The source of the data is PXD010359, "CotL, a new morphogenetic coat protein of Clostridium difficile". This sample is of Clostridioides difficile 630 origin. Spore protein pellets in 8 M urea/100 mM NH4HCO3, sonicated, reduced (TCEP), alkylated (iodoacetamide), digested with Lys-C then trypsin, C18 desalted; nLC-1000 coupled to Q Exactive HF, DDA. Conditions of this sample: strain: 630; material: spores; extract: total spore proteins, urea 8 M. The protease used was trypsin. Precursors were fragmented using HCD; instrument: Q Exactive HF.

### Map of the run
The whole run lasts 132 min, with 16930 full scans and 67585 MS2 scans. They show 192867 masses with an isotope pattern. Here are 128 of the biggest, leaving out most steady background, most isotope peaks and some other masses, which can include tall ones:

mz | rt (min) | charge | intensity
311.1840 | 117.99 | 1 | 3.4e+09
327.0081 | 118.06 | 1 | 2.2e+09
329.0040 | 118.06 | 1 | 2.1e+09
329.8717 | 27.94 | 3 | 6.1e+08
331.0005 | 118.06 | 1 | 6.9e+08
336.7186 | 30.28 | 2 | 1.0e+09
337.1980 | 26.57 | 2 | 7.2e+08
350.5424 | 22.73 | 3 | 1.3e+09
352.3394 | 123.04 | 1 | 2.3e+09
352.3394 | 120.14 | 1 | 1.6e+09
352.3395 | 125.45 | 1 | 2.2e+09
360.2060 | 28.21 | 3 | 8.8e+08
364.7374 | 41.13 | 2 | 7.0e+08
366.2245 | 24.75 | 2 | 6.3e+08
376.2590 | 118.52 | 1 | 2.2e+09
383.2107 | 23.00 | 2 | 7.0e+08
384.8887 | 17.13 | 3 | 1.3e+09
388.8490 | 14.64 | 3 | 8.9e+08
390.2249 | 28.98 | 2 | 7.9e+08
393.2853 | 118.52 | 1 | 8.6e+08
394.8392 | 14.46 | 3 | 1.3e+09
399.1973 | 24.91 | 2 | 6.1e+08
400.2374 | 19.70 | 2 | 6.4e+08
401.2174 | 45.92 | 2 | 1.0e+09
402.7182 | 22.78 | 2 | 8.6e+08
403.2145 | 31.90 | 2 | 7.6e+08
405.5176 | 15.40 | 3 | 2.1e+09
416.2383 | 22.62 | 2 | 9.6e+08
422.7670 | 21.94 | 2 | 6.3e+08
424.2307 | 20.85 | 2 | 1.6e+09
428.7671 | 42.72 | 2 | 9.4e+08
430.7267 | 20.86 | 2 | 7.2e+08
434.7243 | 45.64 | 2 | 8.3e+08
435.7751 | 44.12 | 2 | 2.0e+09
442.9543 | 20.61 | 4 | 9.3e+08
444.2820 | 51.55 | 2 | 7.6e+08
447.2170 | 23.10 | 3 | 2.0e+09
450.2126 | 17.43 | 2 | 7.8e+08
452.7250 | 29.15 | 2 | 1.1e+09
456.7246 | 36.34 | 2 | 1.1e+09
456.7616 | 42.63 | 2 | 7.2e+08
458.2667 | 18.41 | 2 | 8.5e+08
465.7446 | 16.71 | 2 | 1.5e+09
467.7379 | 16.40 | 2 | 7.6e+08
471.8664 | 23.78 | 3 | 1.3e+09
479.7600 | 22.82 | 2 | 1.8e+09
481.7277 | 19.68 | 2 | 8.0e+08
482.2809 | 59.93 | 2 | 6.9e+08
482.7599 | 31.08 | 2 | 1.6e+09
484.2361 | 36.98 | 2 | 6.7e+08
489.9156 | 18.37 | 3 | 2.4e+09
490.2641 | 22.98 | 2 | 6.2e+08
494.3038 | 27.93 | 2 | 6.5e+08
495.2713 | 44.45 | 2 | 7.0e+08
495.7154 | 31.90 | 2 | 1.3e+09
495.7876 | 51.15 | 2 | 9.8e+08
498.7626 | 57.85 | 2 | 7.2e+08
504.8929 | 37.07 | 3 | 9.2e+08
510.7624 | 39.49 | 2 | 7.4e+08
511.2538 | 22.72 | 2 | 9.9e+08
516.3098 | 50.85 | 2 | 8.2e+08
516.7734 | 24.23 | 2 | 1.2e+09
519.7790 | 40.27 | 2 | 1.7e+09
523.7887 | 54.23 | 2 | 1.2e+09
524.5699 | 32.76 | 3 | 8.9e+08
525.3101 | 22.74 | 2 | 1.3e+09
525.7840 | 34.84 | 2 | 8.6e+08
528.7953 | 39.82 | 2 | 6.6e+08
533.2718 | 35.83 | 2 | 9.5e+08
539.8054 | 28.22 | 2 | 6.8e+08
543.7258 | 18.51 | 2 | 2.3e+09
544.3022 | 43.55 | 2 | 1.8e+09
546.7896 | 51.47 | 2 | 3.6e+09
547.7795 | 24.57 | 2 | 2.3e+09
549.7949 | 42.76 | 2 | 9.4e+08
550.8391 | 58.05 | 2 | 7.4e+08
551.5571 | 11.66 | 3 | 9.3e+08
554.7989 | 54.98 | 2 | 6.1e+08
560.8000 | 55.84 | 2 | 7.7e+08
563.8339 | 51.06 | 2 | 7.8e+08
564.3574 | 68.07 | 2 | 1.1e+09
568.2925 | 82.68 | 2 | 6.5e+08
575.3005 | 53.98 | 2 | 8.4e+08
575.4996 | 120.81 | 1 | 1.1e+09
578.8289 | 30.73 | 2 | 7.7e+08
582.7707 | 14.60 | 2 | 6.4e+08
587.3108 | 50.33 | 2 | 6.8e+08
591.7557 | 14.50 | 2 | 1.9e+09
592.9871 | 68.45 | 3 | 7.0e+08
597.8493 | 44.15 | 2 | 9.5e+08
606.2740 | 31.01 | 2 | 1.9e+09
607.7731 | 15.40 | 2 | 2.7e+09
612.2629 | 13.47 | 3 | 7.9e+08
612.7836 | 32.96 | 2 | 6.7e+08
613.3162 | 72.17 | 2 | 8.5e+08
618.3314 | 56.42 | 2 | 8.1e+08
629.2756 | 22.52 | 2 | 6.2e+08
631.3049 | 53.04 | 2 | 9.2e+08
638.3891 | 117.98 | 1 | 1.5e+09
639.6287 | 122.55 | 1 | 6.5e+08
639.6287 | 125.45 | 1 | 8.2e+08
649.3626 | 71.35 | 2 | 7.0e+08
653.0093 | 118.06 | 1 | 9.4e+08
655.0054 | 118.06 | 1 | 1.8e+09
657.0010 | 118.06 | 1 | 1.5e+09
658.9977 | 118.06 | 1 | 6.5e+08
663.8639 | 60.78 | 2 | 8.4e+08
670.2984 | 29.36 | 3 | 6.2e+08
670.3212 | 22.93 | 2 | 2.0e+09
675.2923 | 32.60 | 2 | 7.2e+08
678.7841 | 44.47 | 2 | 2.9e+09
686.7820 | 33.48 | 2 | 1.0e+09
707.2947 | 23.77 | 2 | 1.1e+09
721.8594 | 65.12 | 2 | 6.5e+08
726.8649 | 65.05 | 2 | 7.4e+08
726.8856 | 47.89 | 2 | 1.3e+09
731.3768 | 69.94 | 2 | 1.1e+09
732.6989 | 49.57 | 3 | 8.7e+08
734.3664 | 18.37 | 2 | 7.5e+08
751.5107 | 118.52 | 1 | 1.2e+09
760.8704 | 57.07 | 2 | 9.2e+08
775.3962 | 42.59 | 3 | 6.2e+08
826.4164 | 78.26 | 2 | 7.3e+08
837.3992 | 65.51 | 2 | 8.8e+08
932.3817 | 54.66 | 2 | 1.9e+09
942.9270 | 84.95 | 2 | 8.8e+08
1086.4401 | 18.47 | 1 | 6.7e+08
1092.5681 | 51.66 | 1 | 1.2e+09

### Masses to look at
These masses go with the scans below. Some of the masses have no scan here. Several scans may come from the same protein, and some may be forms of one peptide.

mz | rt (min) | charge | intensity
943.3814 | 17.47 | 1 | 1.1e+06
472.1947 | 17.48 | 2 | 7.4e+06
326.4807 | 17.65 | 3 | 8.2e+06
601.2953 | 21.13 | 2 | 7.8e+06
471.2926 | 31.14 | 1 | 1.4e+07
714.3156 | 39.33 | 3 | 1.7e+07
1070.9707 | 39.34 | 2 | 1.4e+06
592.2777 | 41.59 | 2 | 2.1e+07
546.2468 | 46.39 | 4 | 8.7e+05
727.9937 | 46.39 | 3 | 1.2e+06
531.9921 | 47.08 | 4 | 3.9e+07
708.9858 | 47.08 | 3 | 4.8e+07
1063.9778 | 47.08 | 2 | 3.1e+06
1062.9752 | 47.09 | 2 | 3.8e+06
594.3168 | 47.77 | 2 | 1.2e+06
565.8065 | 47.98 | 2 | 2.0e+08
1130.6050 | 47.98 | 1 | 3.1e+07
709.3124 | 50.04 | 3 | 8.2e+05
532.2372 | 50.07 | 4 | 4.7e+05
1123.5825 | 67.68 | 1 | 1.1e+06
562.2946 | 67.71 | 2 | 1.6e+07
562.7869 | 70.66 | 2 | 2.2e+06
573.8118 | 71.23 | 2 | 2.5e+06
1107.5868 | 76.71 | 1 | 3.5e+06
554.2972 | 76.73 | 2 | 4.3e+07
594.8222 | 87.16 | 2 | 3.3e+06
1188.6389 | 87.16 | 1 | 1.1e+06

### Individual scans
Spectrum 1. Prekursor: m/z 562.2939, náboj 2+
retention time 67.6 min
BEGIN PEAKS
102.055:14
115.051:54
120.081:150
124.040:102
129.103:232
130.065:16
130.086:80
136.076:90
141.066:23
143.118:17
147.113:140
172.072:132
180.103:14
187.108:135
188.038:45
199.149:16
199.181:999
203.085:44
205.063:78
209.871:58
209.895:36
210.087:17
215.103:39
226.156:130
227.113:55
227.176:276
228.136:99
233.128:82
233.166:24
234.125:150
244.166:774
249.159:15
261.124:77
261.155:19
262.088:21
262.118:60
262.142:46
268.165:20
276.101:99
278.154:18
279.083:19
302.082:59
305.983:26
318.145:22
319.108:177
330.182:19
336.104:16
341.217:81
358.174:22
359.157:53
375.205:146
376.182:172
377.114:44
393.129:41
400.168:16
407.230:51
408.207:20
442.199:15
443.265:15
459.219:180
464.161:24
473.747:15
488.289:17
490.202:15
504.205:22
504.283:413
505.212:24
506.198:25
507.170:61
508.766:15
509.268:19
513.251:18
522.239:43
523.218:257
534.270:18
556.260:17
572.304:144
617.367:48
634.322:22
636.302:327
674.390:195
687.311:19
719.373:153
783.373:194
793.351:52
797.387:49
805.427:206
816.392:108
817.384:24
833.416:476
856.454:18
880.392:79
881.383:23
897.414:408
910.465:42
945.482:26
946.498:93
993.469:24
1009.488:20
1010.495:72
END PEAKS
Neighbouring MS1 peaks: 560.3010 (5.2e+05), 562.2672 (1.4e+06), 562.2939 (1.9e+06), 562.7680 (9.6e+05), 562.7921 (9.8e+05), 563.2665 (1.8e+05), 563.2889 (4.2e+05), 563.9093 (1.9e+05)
Labelled peaks: 147.113 (y(1)), 262.142 (y(2)), 376.182 (y(3)), 523.218 (y(4)), 262.118 (y(4)++), 636.302 (y(5)), 783.373 (y(6)), 897.414 (y(7)), 1010.495 (y(8)), 227.176 (b(2)), 341.217 (b(3)), 488.289 (b(4)), 129.103 (y(1)-H2O), 130.086 (y(1)-NH3), 358.174 (y(3)-H2O), 359.157 (y(3)-NH3), 459.219 (y(4)-CH4SO), 505.212 (y(4)-H2O), 506.198 (y(4)-NH3), 572.304 (y(5)-CH4SO), 719.373 (y(6)-CH4SO), 833.416 (y(7)-CH4SO), 880.392 (y(7)-NH3), 946.498 (y(8)-CH4SO), 993.469 (y(8)-NH3), 199.181 (a(2)), 375.205 (internal-LNF), 377.114 (internal-M(+15.99)ND), 522.239 (internal-NFLM(+15.99)), 120.081 (F immonium)
Match: LLNFLM(+15.99)NDK - high
Protein: 2-hydroxyisocaproyl-CoA dehydratase activator (hadI, Q5U925)

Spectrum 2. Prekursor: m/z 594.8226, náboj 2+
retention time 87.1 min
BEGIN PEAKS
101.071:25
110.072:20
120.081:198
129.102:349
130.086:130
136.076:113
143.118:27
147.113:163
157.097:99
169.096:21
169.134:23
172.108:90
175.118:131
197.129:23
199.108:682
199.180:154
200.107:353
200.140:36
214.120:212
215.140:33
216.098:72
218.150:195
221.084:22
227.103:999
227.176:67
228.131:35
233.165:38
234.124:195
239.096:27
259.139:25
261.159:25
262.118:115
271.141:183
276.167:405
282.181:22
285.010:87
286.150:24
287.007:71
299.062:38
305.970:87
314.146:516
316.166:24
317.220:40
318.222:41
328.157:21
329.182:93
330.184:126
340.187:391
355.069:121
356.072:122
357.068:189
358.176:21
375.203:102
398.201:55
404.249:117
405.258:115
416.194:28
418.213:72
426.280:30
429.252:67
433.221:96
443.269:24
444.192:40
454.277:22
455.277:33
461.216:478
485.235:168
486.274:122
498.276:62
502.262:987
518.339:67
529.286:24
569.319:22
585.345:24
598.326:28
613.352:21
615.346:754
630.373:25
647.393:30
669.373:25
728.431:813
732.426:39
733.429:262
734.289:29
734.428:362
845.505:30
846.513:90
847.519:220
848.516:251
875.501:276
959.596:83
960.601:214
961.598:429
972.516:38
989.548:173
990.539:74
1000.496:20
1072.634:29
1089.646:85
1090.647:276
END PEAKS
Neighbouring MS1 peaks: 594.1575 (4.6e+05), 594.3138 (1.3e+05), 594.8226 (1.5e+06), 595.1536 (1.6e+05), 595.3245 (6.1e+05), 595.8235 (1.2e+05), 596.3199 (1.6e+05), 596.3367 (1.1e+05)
Labelled peaks: 175.118 (y(1)), 276.167 (y(2)), 502.262 (y(4)), 615.346 (y(5)), 728.431 (y(6)), 875.501 (y(7)), 989.548 (y(8)), 314.146 (b(3)), 461.216 (b(4)), 259.139 (y(2)-NH3), 485.235 (y(4)-NH3), 429.252 (y(7)-H2O++), 972.516 (y(8)-NH3), 486.274 (y(8)-H2O++), 444.192 (b(4)-NH3), 669.373 (b(6)-H2O), 172.108 (a(2)), 286.150 (a(3)), 433.221 (a(4)), 340.187 (internal-IPE), 375.203 (internal-NFI), 120.081 (F immonium)
Match: (+43.01)-GVNFIIPETR - fairly high
Protein: 2-hydroxyisocaproyl-CoA dehydratase activator (hadI, Q5U925)

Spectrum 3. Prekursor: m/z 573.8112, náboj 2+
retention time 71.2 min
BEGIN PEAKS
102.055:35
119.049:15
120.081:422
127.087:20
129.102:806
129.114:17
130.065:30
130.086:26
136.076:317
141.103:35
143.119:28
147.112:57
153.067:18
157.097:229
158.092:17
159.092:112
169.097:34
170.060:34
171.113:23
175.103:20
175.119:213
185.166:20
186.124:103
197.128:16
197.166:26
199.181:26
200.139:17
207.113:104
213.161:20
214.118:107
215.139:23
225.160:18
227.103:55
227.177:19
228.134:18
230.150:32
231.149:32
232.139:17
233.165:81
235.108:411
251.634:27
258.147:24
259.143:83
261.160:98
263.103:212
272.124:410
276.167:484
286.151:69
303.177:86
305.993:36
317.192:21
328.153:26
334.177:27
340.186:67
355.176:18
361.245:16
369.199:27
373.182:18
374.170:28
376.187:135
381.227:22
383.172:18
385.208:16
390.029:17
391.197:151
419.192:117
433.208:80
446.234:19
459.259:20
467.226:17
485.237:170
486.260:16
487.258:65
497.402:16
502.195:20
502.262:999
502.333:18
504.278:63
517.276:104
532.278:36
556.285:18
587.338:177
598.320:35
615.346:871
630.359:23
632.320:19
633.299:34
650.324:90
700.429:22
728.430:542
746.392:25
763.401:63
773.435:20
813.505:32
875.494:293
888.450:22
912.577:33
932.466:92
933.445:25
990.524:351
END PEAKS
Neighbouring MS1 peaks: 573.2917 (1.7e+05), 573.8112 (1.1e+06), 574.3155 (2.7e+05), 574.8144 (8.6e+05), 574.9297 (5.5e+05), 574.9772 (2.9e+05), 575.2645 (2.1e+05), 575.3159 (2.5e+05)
Against scan 2, the neutral mass is about 42.02 Da lighter. Shared peaks include that scan's y(1), y(2), y(4), y(5), y(6) and y(7). Moved by the same mass: that scan's b(3) to 272.124, b(4) to 419.192.
Labelled peaks: 175.119 (y(1)), 276.167 (y(2)), 502.262 (y(4)), 615.346 (y(5)), 728.430 (y(6)), 875.494 (y(7)), 990.524 (y(8)), 157.097 (b(2)), 272.124 (b(3)), 419.192 (b(4)), 532.278 (b(5)), 158.092 (y(1)-NH3), 259.143 (y(2)-NH3), 485.237 (y(4)-NH3), 598.320 (y(5)-NH3), 487.258 (y(8)-NH3++), 129.102 (a(2)), 391.197 (a(4)), 504.278 (a(5)), 199.181 (internal-II-CO), 227.103 (internal-PE), 227.177 (internal-II), 233.165 (internal-FI-CO), 235.108 (internal-N(+0.98)F-CO), 261.160 (internal-FI), 263.103 (internal-N(+0.98)F), 328.153 (internal-PET), 340.186 (internal-IPE), 376.187 (internal-N(+0.98)FI), 102.055 (E immonium), 120.081 (F immonium), 129.114 (R immonium)
Match: GVN(+0.98)FIIPETR - high
Protein: 2-hydroxyisocaproyl-CoA dehydratase activator (hadI, Q5U925)

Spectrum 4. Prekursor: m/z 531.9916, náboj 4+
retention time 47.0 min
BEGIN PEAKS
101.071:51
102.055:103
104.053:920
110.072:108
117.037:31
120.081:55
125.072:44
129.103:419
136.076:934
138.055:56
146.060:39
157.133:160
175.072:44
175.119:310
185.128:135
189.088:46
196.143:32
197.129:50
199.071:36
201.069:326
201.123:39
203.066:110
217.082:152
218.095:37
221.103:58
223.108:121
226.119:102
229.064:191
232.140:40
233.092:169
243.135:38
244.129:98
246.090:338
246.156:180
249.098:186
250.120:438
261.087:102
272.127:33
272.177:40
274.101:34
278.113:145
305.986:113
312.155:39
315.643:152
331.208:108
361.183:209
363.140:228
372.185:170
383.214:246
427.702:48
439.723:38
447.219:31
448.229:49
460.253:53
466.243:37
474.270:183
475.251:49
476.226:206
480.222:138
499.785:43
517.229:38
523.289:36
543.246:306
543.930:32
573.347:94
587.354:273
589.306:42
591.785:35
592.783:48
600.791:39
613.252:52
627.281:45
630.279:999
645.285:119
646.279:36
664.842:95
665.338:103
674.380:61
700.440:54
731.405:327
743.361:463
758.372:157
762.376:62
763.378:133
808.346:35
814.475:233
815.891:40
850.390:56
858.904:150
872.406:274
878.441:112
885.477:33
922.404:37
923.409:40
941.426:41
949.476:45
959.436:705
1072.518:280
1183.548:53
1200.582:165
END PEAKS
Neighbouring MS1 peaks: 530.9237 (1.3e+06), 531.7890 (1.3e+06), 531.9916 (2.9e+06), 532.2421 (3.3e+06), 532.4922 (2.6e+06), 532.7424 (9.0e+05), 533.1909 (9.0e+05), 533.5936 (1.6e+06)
Labelled peaks: 175.119 (y(1)), 246.156 (y(2)), 383.214 (y(3)), 543.246 (y(4)), 272.127 (y(4)++), 630.279 (y(5)), 315.643 (y(5)++), 743.361 (y(6)), 372.185 (y(6)++), 872.406 (y(7)), 959.436 (y(8)), 480.222 (y(8)++), 1072.518 (y(9)), 1200.582 (y(10)), 600.791 (y(10)++), 664.842 (y(11)++), 543.930 (y(14)+++), 858.904 (y(15)++), 246.090 (b(2)), 627.281 (b(11)++), 613.252 (y(5)-NH3), 427.702 (y(7)-H2O++), 941.426 (y(8)-H2O), 1183.548 (y(10)-NH3), 591.785 (y(10)-H2O++), 850.390 (y(15)-NH3++), 229.064 (b(2)-NH3), 218.095 (a(2)), 175.072 (internal-SD-CO), 189.088 (internal-SE-CO), 199.071 (internal-SE-H2O), 201.123 (internal-IS), 203.066 (internal-SD), 217.082 (internal-SE), 243.135 (internal-EL), 244.129 (internal-DK), 250.120 (internal-NY-CO), 274.101 (internal-SDA), 278.113 (internal-NY), 101.071 (Q immonium), 102.055 (E immonium), 104.053 (M immonium), 110.072 (H immonium), 136.076 (Y immonium)
Match: MNYSDADKQISELSC(+57.02)HAR - high
Protein: 2-hydroxyisocaproyl-CoA dehydratase activator (hadI, Q5U925)
Further peaks fit a co-eluting peptide: IAM(+15.99)GTLEVGR, 2+, precursor 531.79. Ions: 185.128 (b(2)), 232.140 (y(2)), 331.208 (y(3)), 460.253 (y(4)), 674.380 (y(6)), 731.405 (y(7)), 878.441 (y(8)), 949.476 (y(9))

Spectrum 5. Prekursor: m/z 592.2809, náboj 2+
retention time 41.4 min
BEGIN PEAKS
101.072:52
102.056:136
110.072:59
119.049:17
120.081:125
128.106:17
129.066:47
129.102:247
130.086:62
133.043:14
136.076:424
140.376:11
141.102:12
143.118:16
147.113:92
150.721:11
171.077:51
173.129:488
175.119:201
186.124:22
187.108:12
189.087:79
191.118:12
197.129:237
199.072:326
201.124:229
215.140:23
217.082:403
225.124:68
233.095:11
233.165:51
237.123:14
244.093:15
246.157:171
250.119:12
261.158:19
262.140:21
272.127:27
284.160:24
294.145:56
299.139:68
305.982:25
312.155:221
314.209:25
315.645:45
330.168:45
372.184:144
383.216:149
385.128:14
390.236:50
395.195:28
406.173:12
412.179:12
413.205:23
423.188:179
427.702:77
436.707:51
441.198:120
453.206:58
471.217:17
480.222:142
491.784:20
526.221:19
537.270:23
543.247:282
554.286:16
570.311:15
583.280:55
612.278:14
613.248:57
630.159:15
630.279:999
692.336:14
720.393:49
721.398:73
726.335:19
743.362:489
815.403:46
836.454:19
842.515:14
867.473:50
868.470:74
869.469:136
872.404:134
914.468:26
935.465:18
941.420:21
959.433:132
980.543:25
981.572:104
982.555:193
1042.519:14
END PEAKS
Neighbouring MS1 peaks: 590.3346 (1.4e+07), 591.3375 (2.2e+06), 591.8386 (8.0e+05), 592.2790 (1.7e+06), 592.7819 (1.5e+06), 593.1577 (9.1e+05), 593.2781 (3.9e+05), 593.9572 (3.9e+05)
Compared with scan 4, this peptide measures about 941.39 Da lighter. Shared peaks include scan 4's y(4), y(5), y(5)++, y(6), y(6)++, y(7), y(8) and y(8)++.
Labelled peaks: 175.119 (y(1)), 246.157 (y(2)), 383.216 (y(3)), 543.247 (y(4)), 630.279 (y(5)), 315.645 (y(5)++), 743.362 (y(6)), 372.184 (y(6)++), 872.404 (y(7)), 436.707 (y(7)++), 959.433 (y(8)), 480.222 (y(8)++), 225.124 (b(2)), 312.155 (b(3)), 441.198 (b(4)), 554.286 (b(5)), 526.221 (y(4)-NH3), 613.248 (y(5)-NH3), 726.335 (y(6)-NH3), 427.702 (y(7)-H2O++), 941.420 (y(8)-H2O), 471.217 (y(8)-H2O++), 294.145 (b(3)-H2O), 423.188 (b(4)-H2O), 197.129 (a(2)), 284.160 (a(3)), 413.205 (a(4)), 583.280 (parent-H2O++), 173.129 (internal-IS-CO), 189.087 (internal-SE-CO), 199.072 (internal-SE-H2O), 201.124 (internal-IS), 217.082 (internal-SE), 330.168 (internal-ISE), 385.128 (internal-SC(+57.02)H), 101.072 (Q immonium), 102.056 (E immonium), 110.072 (H immonium), 133.043 (C(cam) immonium)
Match: (-17.03)-QISELSC(+57.02)HAR - high
Protein: 2-hydroxyisocaproyl-CoA dehydratase activator (hadI, Q5U925)

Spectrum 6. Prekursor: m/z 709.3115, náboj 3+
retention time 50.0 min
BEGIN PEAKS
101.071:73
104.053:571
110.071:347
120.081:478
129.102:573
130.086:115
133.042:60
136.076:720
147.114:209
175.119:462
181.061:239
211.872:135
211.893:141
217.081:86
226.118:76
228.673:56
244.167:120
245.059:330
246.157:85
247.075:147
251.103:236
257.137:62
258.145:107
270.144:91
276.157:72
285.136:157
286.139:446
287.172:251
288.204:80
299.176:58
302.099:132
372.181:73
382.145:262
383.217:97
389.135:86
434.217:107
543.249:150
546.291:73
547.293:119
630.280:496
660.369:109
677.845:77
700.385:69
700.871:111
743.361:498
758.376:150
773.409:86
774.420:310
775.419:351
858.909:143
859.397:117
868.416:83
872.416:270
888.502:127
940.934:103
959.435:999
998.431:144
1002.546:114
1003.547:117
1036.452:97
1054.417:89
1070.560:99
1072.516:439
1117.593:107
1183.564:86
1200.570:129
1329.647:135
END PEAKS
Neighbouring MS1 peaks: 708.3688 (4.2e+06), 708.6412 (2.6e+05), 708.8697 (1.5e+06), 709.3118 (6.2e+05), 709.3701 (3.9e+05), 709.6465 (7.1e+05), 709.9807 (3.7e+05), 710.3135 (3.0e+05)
Relative to scan 4, the neutral mass is about 0.98 Da heavier. Recurring here: scan 4's y(5), y(6), y(6)++, y(7), y(8), y(9), y(10) and y(15)++.
Labelled peaks: 175.119 (y(1)), 246.157 (y(2)), 383.217 (y(3)), 543.249 (y(4)), 630.280 (y(5)), 743.361 (y(6)), 372.181 (y(6)++), 872.416 (y(7)), 959.435 (y(8)), 1072.516 (y(9)), 1200.570 (y(10)), 858.909 (y(15)++), 247.075 (b(2)), 1054.417 (b(9)), 1183.564 (y(10)-NH3), 382.145 (a(3)), 217.081 (internal-SE), 251.103 (internal-YS), 302.099 (internal-DAD), 101.071 (Q immonium), 104.053 (M immonium), 110.071 (H immonium), 133.042 (C(cam) immonium), 136.076 (Y immonium)
Match: MN(+0.98)YSDADKQISELSC(+57.02)HAR - fairly high
Protein: 2-hydroxyisocaproyl-CoA dehydratase activator (hadI, Q5U925)

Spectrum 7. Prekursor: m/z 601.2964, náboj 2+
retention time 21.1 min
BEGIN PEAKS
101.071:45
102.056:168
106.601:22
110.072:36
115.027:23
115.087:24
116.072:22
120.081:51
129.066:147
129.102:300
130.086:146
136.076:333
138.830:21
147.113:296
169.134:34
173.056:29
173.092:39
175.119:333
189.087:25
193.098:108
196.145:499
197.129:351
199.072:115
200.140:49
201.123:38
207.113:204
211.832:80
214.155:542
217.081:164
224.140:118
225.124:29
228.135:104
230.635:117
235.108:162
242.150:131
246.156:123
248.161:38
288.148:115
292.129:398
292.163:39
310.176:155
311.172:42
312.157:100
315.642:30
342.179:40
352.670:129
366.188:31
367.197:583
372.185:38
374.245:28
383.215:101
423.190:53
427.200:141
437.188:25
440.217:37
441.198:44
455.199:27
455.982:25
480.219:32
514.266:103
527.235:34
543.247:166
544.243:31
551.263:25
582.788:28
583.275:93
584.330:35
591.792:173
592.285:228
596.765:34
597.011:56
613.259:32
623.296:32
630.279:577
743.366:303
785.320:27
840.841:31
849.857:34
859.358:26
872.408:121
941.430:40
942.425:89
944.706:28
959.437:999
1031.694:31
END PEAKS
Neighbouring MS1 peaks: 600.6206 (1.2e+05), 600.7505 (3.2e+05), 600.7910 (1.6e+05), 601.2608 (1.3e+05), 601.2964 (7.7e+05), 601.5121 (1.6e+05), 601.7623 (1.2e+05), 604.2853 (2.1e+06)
Labelled peaks: 175.119 (y(1)), 246.156 (y(2)), 383.215 (y(3)), 543.247 (y(4)), 630.279 (y(5)), 315.642 (y(5)++), 743.366 (y(6)), 372.185 (y(6)++), 872.408 (y(7)), 959.437 (y(8)), 480.219 (y(8)++), 242.150 (b(2)), 366.188 (y(3)-NH3), 941.430 (y(8)-H2O), 224.140 (b(2)-H2O), 225.124 (b(2)-NH3), 311.172 (b(3)-H2O), 312.157 (b(3)-NH3), 440.217 (b(4)-H2O), 441.198 (b(4)-NH3), 101.071 (a(1)), 214.155 (a(2)), 591.792 (parent-H2O++), 592.285 (parent-NH3++), 189.087 (internal-SE-CO), 199.072 (internal-SE-H2O), 201.123 (internal-IS), 217.081 (internal-SE), 102.056 (E immonium), 110.072 (H immonium)
Match: QISELSC(+57.02)HAR as its M+1 isotope - high
Protein: 2-hydroxyisocaproyl-CoA dehydratase activator (hadI, Q5U925)

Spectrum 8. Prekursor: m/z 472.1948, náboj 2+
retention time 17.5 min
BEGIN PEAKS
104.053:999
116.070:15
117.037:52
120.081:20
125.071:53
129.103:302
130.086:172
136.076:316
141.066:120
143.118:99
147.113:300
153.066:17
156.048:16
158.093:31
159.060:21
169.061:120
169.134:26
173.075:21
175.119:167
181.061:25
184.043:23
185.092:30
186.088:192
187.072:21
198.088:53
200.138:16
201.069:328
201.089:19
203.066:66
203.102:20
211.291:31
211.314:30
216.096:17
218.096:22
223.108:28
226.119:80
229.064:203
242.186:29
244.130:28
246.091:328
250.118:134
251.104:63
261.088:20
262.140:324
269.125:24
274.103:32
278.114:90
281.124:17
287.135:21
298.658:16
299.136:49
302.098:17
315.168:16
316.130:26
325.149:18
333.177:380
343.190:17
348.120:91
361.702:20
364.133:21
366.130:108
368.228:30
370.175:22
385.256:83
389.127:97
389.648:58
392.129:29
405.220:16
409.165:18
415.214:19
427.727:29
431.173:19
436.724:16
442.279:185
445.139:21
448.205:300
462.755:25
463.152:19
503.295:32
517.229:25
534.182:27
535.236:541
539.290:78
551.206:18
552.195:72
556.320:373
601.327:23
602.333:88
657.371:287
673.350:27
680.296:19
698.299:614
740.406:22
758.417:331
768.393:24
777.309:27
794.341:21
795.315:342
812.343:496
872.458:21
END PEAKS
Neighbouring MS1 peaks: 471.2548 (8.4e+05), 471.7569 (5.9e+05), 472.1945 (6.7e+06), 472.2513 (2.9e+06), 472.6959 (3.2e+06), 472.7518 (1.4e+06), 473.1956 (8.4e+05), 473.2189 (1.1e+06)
Labelled peaks: 147.113 (y(1)), 262.140 (y(2)), 333.177 (y(3)), 448.205 (y(4)), 535.236 (y(5)), 698.299 (y(6)), 812.343 (y(7)), 246.091 (b(2)), 129.103 (y(1)-H2O), 130.086 (y(1)-NH3), 244.130 (y(2)-H2O), 315.168 (y(3)-H2O), 431.173 (y(4)-NH3), 517.229 (y(5)-H2O), 680.296 (y(6)-H2O), 795.315 (y(7)-NH3), 229.064 (b(2)-NH3), 392.129 (b(3)-NH3), 218.096 (a(2)), 187.072 (internal-DA), 203.066 (internal-SD), 223.108 (internal-YS-CO), 250.118 (internal-NY-CO), 251.104 (internal-YS), 274.103 (internal-SDA), 278.114 (internal-NY), 302.098 (internal-DAD), 348.120 (internal-YSD-H2O), 366.130 (internal-YSD), 389.127 (internal-SDAD), 104.053 (M immonium), 136.076 (Y immonium)
Match: MNYSDADK - high
Protein: 2-hydroxyisocaproyl-CoA dehydratase activator (hadI, Q5U925)
Further peaks fit a co-eluting peptide: ANTTNGPIR, 2+, precursor 472.25. Ions: 175.119 (y(1)), 186.088 (b(2)), 287.135 (b(3)), 385.256 (y(3)), 442.279 (y(4)), 556.320 (y(5)), 657.371 (y(6)), 758.417 (y(7)), 872.458 (y(8))

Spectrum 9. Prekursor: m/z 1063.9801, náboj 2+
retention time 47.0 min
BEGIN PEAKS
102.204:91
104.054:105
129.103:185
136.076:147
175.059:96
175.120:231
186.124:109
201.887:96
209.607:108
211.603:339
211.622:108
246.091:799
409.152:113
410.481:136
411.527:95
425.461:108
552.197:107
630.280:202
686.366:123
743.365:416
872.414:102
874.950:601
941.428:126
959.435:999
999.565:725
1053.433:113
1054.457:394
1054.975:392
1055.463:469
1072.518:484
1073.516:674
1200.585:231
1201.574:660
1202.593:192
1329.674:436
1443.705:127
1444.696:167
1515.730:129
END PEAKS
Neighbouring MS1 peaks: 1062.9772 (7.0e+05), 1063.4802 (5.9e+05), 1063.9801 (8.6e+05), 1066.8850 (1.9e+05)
Labelled peaks: 175.120 (y(1)), 630.280 (y(5)), 743.365 (y(6)), 872.414 (y(7)), 959.435 (y(8)), 1072.518 (y(9)), 1200.585 (y(10)), 1443.705 (y(12)), 246.091 (b(2)), 409.152 (b(3)), 1053.433 (b(9)), 941.428 (y(8)-H2O), 1054.457 (parent-NH3++), 104.054 (M immonium), 136.076 (Y immonium), 1073.516 (y(9) iso1), 1444.696 (y(12) iso1)
Match: MNYSDADKQISELSC(+57.02)HAR as its M+2 isotope - high
Protein: 2-hydroxyisocaproyl-CoA dehydratase activator (hadI, Q5U925)

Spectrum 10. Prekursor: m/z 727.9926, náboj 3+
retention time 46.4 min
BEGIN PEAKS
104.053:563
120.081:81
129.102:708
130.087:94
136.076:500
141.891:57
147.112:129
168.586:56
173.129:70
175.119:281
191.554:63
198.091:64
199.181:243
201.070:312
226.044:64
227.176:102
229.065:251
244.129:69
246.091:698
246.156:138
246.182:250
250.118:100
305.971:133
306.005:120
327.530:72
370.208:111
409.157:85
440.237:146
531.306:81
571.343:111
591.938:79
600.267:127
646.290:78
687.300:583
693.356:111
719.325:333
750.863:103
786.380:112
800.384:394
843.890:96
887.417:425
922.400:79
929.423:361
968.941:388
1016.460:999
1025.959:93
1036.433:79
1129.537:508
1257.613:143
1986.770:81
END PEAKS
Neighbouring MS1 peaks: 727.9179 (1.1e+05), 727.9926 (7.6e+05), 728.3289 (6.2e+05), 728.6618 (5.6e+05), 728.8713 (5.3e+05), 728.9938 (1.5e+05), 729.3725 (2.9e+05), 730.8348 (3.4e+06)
Against scan 4, this peptide measures about 57.02 Da heavier. Recurring here: scan 4's b(2), y(1) and y(2). Shifted by that mass: scan 4's y(3) to 440.237, y(4) to 600.267, y(5) to 687.300, y(6) to 800.384, y(7) to 929.423.
Labelled peaks: 175.119 (y(1)), 246.156 (y(2)), 440.237 (y(3)), 600.267 (y(4)), 687.300 (y(5)), 800.384 (y(6)), 929.423 (y(7)), 1016.460 (y(8)), 1129.537 (y(9)), 1257.613 (y(10)), 693.356 (y(11)++), 750.863 (y(12)++), 786.380 (y(13)++), 843.890 (y(14)++), 887.417 (y(15)++), 968.941 (y(16)++), 1025.959 (y(17)++), 246.091 (b(2)), 409.157 (b(3)), 229.065 (b(2)-NH3), 244.129 (internal-DK), 104.053 (M immonium), 136.076 (Y immonium)
Match: MNYSDADKQISELSC(+57.02)H(+57.02)AR - fairly high
Protein: 2-hydroxyisocaproyl-CoA dehydratase activator (hadI, Q5U925)

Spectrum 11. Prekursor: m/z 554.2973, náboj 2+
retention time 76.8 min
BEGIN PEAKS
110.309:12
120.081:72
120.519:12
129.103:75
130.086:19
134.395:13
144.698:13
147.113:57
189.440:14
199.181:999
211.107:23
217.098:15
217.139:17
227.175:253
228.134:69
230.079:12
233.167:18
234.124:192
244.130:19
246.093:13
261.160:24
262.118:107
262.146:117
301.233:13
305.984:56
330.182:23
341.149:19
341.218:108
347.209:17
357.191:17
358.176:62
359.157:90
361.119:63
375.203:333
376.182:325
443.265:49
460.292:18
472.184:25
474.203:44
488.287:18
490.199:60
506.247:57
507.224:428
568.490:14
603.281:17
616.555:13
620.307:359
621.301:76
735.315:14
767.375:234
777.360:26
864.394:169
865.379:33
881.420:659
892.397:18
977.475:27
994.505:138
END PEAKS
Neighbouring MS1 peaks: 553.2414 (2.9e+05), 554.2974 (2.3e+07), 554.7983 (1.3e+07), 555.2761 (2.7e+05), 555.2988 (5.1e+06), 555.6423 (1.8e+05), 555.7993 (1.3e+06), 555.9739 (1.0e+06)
Relative to scan 1, the neutral mass is about 15.99 Da lighter. Recurring here: that scan's b(2), b(3), b(4), y(1) and y(3). Moved by the same mass: scan 1's y(4) to 507.224, y(5) to 620.307, y(6) to 767.375, y(7) to 881.420, y(8) to 994.505.
Labelled peaks: 147.113 (y(1)), 376.182 (y(3)), 507.224 (y(4)), 620.307 (y(5)), 767.375 (y(6)), 881.420 (y(7)), 994.505 (y(8)), 227.175 (b(2)), 341.218 (b(3)), 488.287 (b(4)), 129.103 (y(1)-H2O), 130.086 (y(1)-NH3), 244.130 (y(2)-H2O), 358.176 (y(3)-H2O), 359.157 (y(3)-NH3), 490.199 (y(4)-NH3), 603.281 (y(5)-NH3), 864.394 (y(7)-NH3), 977.475 (y(8)-NH3), 199.181 (a(2)), 460.292 (a(4)), 228.134 (internal-LN), 230.079 (internal-ND), 233.167 (internal-FL-CO), 234.124 (internal-NF-CO), 261.160 (internal-FL), 262.118 (internal-NF), 361.119 (internal-MND), 375.203 (internal-LNF), 474.203 (internal-LMND), 506.247 (internal-NFLM), 120.081 (F immonium)
Match: LLNFLMNDK - high
Protein: 2-hydroxyisocaproyl-CoA dehydratase activator (hadI, Q5U925)

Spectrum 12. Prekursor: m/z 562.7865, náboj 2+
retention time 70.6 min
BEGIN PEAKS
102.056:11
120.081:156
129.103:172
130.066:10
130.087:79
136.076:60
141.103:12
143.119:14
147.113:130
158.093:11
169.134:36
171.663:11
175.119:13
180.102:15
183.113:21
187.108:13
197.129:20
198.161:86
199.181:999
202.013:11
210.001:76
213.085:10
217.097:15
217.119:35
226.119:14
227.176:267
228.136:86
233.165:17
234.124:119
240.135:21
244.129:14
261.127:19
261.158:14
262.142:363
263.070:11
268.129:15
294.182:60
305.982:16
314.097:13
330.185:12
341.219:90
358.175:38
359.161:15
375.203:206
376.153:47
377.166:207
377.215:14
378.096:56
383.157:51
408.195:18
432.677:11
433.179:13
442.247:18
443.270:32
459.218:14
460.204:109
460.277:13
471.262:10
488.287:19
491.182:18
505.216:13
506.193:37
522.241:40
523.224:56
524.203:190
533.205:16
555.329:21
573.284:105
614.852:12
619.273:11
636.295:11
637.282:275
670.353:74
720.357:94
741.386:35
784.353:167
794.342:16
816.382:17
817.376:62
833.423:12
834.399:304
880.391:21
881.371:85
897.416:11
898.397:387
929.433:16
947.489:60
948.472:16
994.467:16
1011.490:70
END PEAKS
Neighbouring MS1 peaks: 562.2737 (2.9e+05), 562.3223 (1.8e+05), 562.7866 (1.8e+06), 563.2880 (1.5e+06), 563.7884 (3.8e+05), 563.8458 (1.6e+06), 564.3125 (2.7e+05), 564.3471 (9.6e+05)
Compared with scan 1, the neutral mass is about 0.99 Da heavier. The peaks in common include scan 1's b(2), b(3), b(4), y(1) and y(2). Shifted by that mass: that scan's y(3) to 377.166, y(4) to 524.203, y(5) to 637.282, y(6) to 784.353, y(7) to 898.397.
Labelled peaks: 147.113 (y(1)), 262.142 (y(2)), 377.166 (y(3)), 524.203 (y(4)), 637.282 (y(5)), 784.353 (y(6)), 898.397 (y(7)), 1011.490 (y(8)), 227.176 (b(2)), 341.219 (b(3)), 488.287 (b(4)), 129.103 (y(1)-H2O), 130.087 (y(1)-NH3), 244.129 (y(2)-H2O), 359.161 (y(3)-H2O), 460.204 (y(4)-CH4SO), 506.193 (y(4)-H2O), 619.273 (y(5)-H2O), 720.357 (y(6)-CH4SO), 834.399 (y(7)-CH4SO), 880.391 (y(7)-H2O), 881.371 (y(7)-NH3), 947.489 (y(8)-CH4SO), 471.262 (b(4)-NH3), 199.181 (a(2)), 228.136 (internal-LN), 233.165 (internal-FL-CO), 261.127 (internal-LM(+15.99)), 261.158 (internal-FL), 263.070 (internal-M(+15.99)N(+0.98)), 375.203 (internal-LNF), 376.153 (internal-LM(+15.99)N(+0.98)), 378.096 (internal-M(+15.99)N(+0.98)D), 408.195 (internal-FLM(+15.99)), 491.182 (internal-LM(+15.99)N(+0.98)D), 522.241 (internal-NFLM(+15.99)), 523.224 (internal-FLM(+15.99)N(+0.98)), 120.081 (F immonium)
Match: LLNFLM(+15.99)N(+0.98)DK - high
Protein: 2-hydroxyisocaproyl-CoA dehydratase activator (hadI, Q5U925)

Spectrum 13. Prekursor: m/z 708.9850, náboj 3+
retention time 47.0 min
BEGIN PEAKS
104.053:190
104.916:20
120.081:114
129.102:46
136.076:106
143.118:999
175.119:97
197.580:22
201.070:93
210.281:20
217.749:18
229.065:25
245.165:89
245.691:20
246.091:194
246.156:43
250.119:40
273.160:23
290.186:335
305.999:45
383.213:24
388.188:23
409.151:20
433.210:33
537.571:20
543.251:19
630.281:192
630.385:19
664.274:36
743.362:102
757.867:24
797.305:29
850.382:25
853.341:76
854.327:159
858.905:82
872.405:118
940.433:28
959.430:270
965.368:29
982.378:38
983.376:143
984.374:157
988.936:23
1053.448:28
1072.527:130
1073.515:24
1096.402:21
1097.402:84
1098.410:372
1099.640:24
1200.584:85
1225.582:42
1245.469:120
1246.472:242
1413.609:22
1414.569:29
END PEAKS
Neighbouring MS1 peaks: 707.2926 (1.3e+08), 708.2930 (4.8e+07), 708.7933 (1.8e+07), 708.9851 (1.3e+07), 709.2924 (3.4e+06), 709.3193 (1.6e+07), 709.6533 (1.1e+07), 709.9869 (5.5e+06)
The same neutral mass as scan 4, at another charge and at about the same time. Recurring here: that scan's y(4), y(5), y(6), y(7), y(8), y(9), y(10) and y(15)++.
Labelled peaks: 175.119 (y(1)), 246.156 (y(2)), 383.213 (y(3)), 543.251 (y(4)), 630.281 (y(5)), 743.362 (y(6)), 872.405 (y(7)), 959.430 (y(8)), 1072.527 (y(9)), 1200.584 (y(10)), 757.867 (y(13)++), 858.905 (y(15)++), 940.433 (y(16)++), 246.091 (b(2)), 409.151 (b(3)), 1053.448 (b(9)), 850.382 (y(15)-NH3++), 988.936 (y(17)-NH3++), 229.065 (b(2)-NH3), 104.053 (M immonium), 136.076 (Y immonium)
Match: MNYSDADKQISELSC(+57.02)HAR - high
Protein: 2-hydroxyisocaproyl-CoA dehydratase activator (hadI, Q5U925)

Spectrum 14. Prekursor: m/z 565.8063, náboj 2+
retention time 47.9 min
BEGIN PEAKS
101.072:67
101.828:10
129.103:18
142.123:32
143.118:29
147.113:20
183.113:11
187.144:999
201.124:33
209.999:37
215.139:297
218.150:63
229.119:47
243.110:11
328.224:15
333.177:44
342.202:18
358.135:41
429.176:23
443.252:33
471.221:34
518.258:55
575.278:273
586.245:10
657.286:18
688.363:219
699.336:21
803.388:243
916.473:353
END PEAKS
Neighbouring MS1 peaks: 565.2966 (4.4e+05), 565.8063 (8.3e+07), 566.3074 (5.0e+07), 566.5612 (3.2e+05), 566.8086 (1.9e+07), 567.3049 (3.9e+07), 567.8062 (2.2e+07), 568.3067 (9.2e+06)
Labelled peaks: 147.113 (y(1)), 218.150 (y(2)), 333.177 (y(3)), 518.258 (y(5)), 575.278 (y(6)), 688.363 (y(7)), 803.388 (y(8)), 916.473 (y(9)), 215.139 (b(2)), 328.224 (b(3)), 443.252 (b(4)), 129.103 (y(1)-H2O), 201.124 (y(2)-NH3), 187.144 (a(2)), 229.119 (internal-ID), 243.110 (internal-GGQ), 342.202 (internal-IID), 358.135 (internal-GGQD), 101.072 (Q immonium)
Match: TIIDIGGQDAK - high
Protein: 2-hydroxyisocaproyl-CoA dehydratase activator (hadI, Q5U925)

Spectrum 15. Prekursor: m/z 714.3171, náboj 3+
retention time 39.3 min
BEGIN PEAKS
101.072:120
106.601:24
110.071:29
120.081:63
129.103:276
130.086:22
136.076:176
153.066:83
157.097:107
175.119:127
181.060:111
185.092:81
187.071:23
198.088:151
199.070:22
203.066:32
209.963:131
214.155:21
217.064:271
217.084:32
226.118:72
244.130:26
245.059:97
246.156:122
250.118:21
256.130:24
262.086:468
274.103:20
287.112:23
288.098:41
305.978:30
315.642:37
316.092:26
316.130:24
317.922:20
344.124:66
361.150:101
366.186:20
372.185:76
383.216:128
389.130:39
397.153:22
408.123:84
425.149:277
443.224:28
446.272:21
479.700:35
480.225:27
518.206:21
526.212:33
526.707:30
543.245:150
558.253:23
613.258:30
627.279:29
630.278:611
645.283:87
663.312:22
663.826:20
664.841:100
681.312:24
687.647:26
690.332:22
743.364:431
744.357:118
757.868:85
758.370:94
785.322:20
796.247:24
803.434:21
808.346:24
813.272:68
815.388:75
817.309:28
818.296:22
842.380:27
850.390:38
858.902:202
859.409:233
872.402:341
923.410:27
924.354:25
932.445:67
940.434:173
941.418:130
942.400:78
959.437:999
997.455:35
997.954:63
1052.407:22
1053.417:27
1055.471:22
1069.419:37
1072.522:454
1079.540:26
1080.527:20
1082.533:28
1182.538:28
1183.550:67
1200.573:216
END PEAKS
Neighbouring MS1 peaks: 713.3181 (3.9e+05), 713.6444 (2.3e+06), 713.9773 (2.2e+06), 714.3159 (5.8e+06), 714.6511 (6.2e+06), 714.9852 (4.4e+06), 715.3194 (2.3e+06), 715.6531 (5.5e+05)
Against scan 4, the neutral mass is about 15.99 Da heavier. Recurring here: scan 4's y(6)++, y(7), y(8), y(8)++, y(9), y(10), y(11)++ and y(15)++. Moved by the same mass: that scan's b(2) to 262.086.
Labelled peaks: 175.119 (y(1)), 246.156 (y(2)), 383.216 (y(3)), 543.245 (y(4)), 630.278 (y(5)), 315.642 (y(5)++), 743.364 (y(6)), 372.185 (y(6)++), 872.402 (y(7)), 959.437 (y(8)), 480.225 (y(8)++), 1072.522 (y(9)), 1200.573 (y(10)), 664.841 (y(11)++), 757.868 (y(13)++), 815.388 (y(14)++), 858.902 (y(15)++), 940.434 (y(16)++), 997.455 (y(17)++), 262.086 (b(2)), 425.149 (b(3)), 813.272 (b(7)), 1069.419 (b(9)), 366.186 (y(3)-NH3), 941.418 (y(8)-H2O), 1183.550 (y(10)-NH3), 850.390 (y(15)-NH3++), 198.088 (b(2)-CH4SO), 245.059 (b(2)-NH3), 361.150 (b(3)-CH4SO), 408.123 (b(3)-NH3), 796.247 (b(7)-NH3), 1052.407 (b(9)-NH3), 526.707 (b(9)-NH3++), 397.153 (a(3)), 187.071 (internal-DA), 199.070 (internal-SE-H2O), 203.066 (internal-SD), 217.084 (internal-SE), 244.130 (internal-DK), 274.103 (internal-SDA), 389.130 (internal-SDAD), 443.224 (internal-ADKQ), 101.072 (Q immonium), 110.071 (H immonium), 136.076 (Y immonium), 758.370 (y(13)++ iso1), 859.409 (y(15)++ iso1), 997.954 (y(17)++ iso1), 1053.417 (b(9)-NH3 iso1)
Match: M(+15.99)NYSDADKQISELSC(+57.02)HAR - high
Protein: 2-hydroxyisocaproyl-CoA dehydratase activator (hadI, Q5U925)

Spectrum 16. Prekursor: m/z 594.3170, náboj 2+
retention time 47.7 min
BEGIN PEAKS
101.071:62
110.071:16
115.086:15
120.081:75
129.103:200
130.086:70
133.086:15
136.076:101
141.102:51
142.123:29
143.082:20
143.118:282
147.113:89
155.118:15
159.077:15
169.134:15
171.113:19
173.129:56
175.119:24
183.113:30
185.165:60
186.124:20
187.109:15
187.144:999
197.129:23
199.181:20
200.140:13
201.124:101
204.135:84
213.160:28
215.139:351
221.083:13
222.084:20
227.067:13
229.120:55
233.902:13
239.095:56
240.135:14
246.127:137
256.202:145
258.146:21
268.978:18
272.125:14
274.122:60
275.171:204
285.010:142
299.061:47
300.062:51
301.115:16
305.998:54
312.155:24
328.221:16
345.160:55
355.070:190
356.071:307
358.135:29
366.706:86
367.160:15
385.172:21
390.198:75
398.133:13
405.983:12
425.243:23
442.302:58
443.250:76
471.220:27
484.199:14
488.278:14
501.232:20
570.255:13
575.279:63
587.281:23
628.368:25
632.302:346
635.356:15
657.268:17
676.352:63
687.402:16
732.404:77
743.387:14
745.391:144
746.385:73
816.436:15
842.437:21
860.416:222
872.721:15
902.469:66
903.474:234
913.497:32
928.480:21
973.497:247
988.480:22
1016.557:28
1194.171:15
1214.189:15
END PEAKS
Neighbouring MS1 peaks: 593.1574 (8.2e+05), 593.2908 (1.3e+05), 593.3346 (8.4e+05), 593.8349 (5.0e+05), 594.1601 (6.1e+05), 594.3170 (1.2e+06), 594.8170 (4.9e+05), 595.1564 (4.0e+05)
Relative to scan 14, the neutral mass is about 57.02 Da heavier. Shared peaks include that scan's b(2), b(3) and b(4). Shifted by that mass: that scan's y(1) to 204.135, y(2) to 275.171, y(3) to 390.198, y(5) to 575.279, y(6) to 632.302.
Labelled peaks: 204.135 (y(1)), 275.171 (y(2)), 390.198 (y(3)), 575.279 (y(5)), 632.302 (y(6)), 745.391 (y(7)), 860.416 (y(8)), 973.497 (y(9)), 215.139 (b(2)), 328.221 (b(3)), 443.250 (b(4)), 186.124 (y(1)-H2O), 187.109 (y(1)-NH3), 258.146 (y(2)-NH3), 501.232 (y(4)-NH3), 197.129 (b(2)-H2O), 425.243 (b(4)-H2O), 187.144 (a(2)), 143.118 (internal-IG-CO), 171.113 (internal-IG), 201.124 (internal-ID-CO), 229.120 (internal-ID), 301.115 (internal-GQD), 358.135 (internal-GGQD), 101.071 (Q immonium)
Match: TIIDIGGQDAK(+57.02) - low; else TIIDIGGQD(+57.02)AK - very low
These differ only in where the modification sits.
Protein: 2-hydroxyisocaproyl-CoA dehydratase activator (hadI, Q5U925), if the peptide is right

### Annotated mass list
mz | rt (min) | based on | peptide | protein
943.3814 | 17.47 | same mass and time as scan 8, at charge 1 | MNYSDADK | hadI
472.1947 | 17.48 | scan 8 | MNYSDADK | hadI
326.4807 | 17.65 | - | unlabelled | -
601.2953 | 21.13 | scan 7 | QISELSC(+57.02)HAR as its M+1 isotope | hadI
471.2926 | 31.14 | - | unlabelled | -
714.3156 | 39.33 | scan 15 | M(+15.99)NYSDADKQISELSC(+57.02)HAR | hadI
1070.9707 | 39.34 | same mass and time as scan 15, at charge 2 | M(+15.99)NYSDADKQISELSC(+57.02)HAR | hadI
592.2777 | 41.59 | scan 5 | (-17.03)-QISELSC(+57.02)HAR | hadI
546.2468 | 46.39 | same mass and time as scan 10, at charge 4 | MNYSDADKQISELSC(+57.02)H(+57.02)AR | hadI
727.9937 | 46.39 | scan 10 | MNYSDADKQISELSC(+57.02)H(+57.02)AR | hadI
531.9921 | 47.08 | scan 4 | MNYSDADKQISELSC(+57.02)HAR | hadI
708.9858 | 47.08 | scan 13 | MNYSDADKQISELSC(+57.02)HAR | hadI
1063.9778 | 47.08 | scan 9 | MNYSDADKQISELSC(+57.02)HAR as its M+2 isotope | hadI
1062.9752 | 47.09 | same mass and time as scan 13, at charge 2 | MNYSDADKQISELSC(+57.02)HAR | hadI
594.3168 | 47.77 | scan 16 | TIIDIGGQDAK(+57.02) (uncertain) | hadI, if the peptide is right
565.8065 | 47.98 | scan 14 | TIIDIGGQDAK | hadI
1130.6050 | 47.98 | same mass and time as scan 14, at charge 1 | TIIDIGGQDAK | hadI
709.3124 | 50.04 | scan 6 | MN(+0.98)YSDADKQISELSC(+57.02)HAR | hadI
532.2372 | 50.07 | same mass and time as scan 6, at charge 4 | MN(+0.98)YSDADKQISELSC(+57.02)HAR | hadI
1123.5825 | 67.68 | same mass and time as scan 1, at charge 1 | LLNFLM(+15.99)NDK | hadI
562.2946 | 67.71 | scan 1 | LLNFLM(+15.99)NDK | hadI
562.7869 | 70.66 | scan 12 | LLNFLM(+15.99)N(+0.98)DK | hadI
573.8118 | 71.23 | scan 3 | GVN(+0.98)FIIPETR | hadI
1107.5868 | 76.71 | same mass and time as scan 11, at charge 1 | LLNFLMNDK | hadI
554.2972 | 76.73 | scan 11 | LLNFLMNDK | hadI
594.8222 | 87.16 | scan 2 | (+43.01)-GVNFIIPETR | hadI
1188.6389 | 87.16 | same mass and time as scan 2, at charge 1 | (+43.01)-GVNFIIPETR | hadI

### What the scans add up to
- Scans 1, 2, 3, 4, 5, 6, 7, 8, 9, 10, 11, 12, 13, 14 and 15: 6 peptides of 2-hydroxyisocaproyl-CoA dehydratase activator (hadI, Q5U925). These scans cover residues 68-106 and 116-124 of its 266 residues. Scan 16 may belong here too.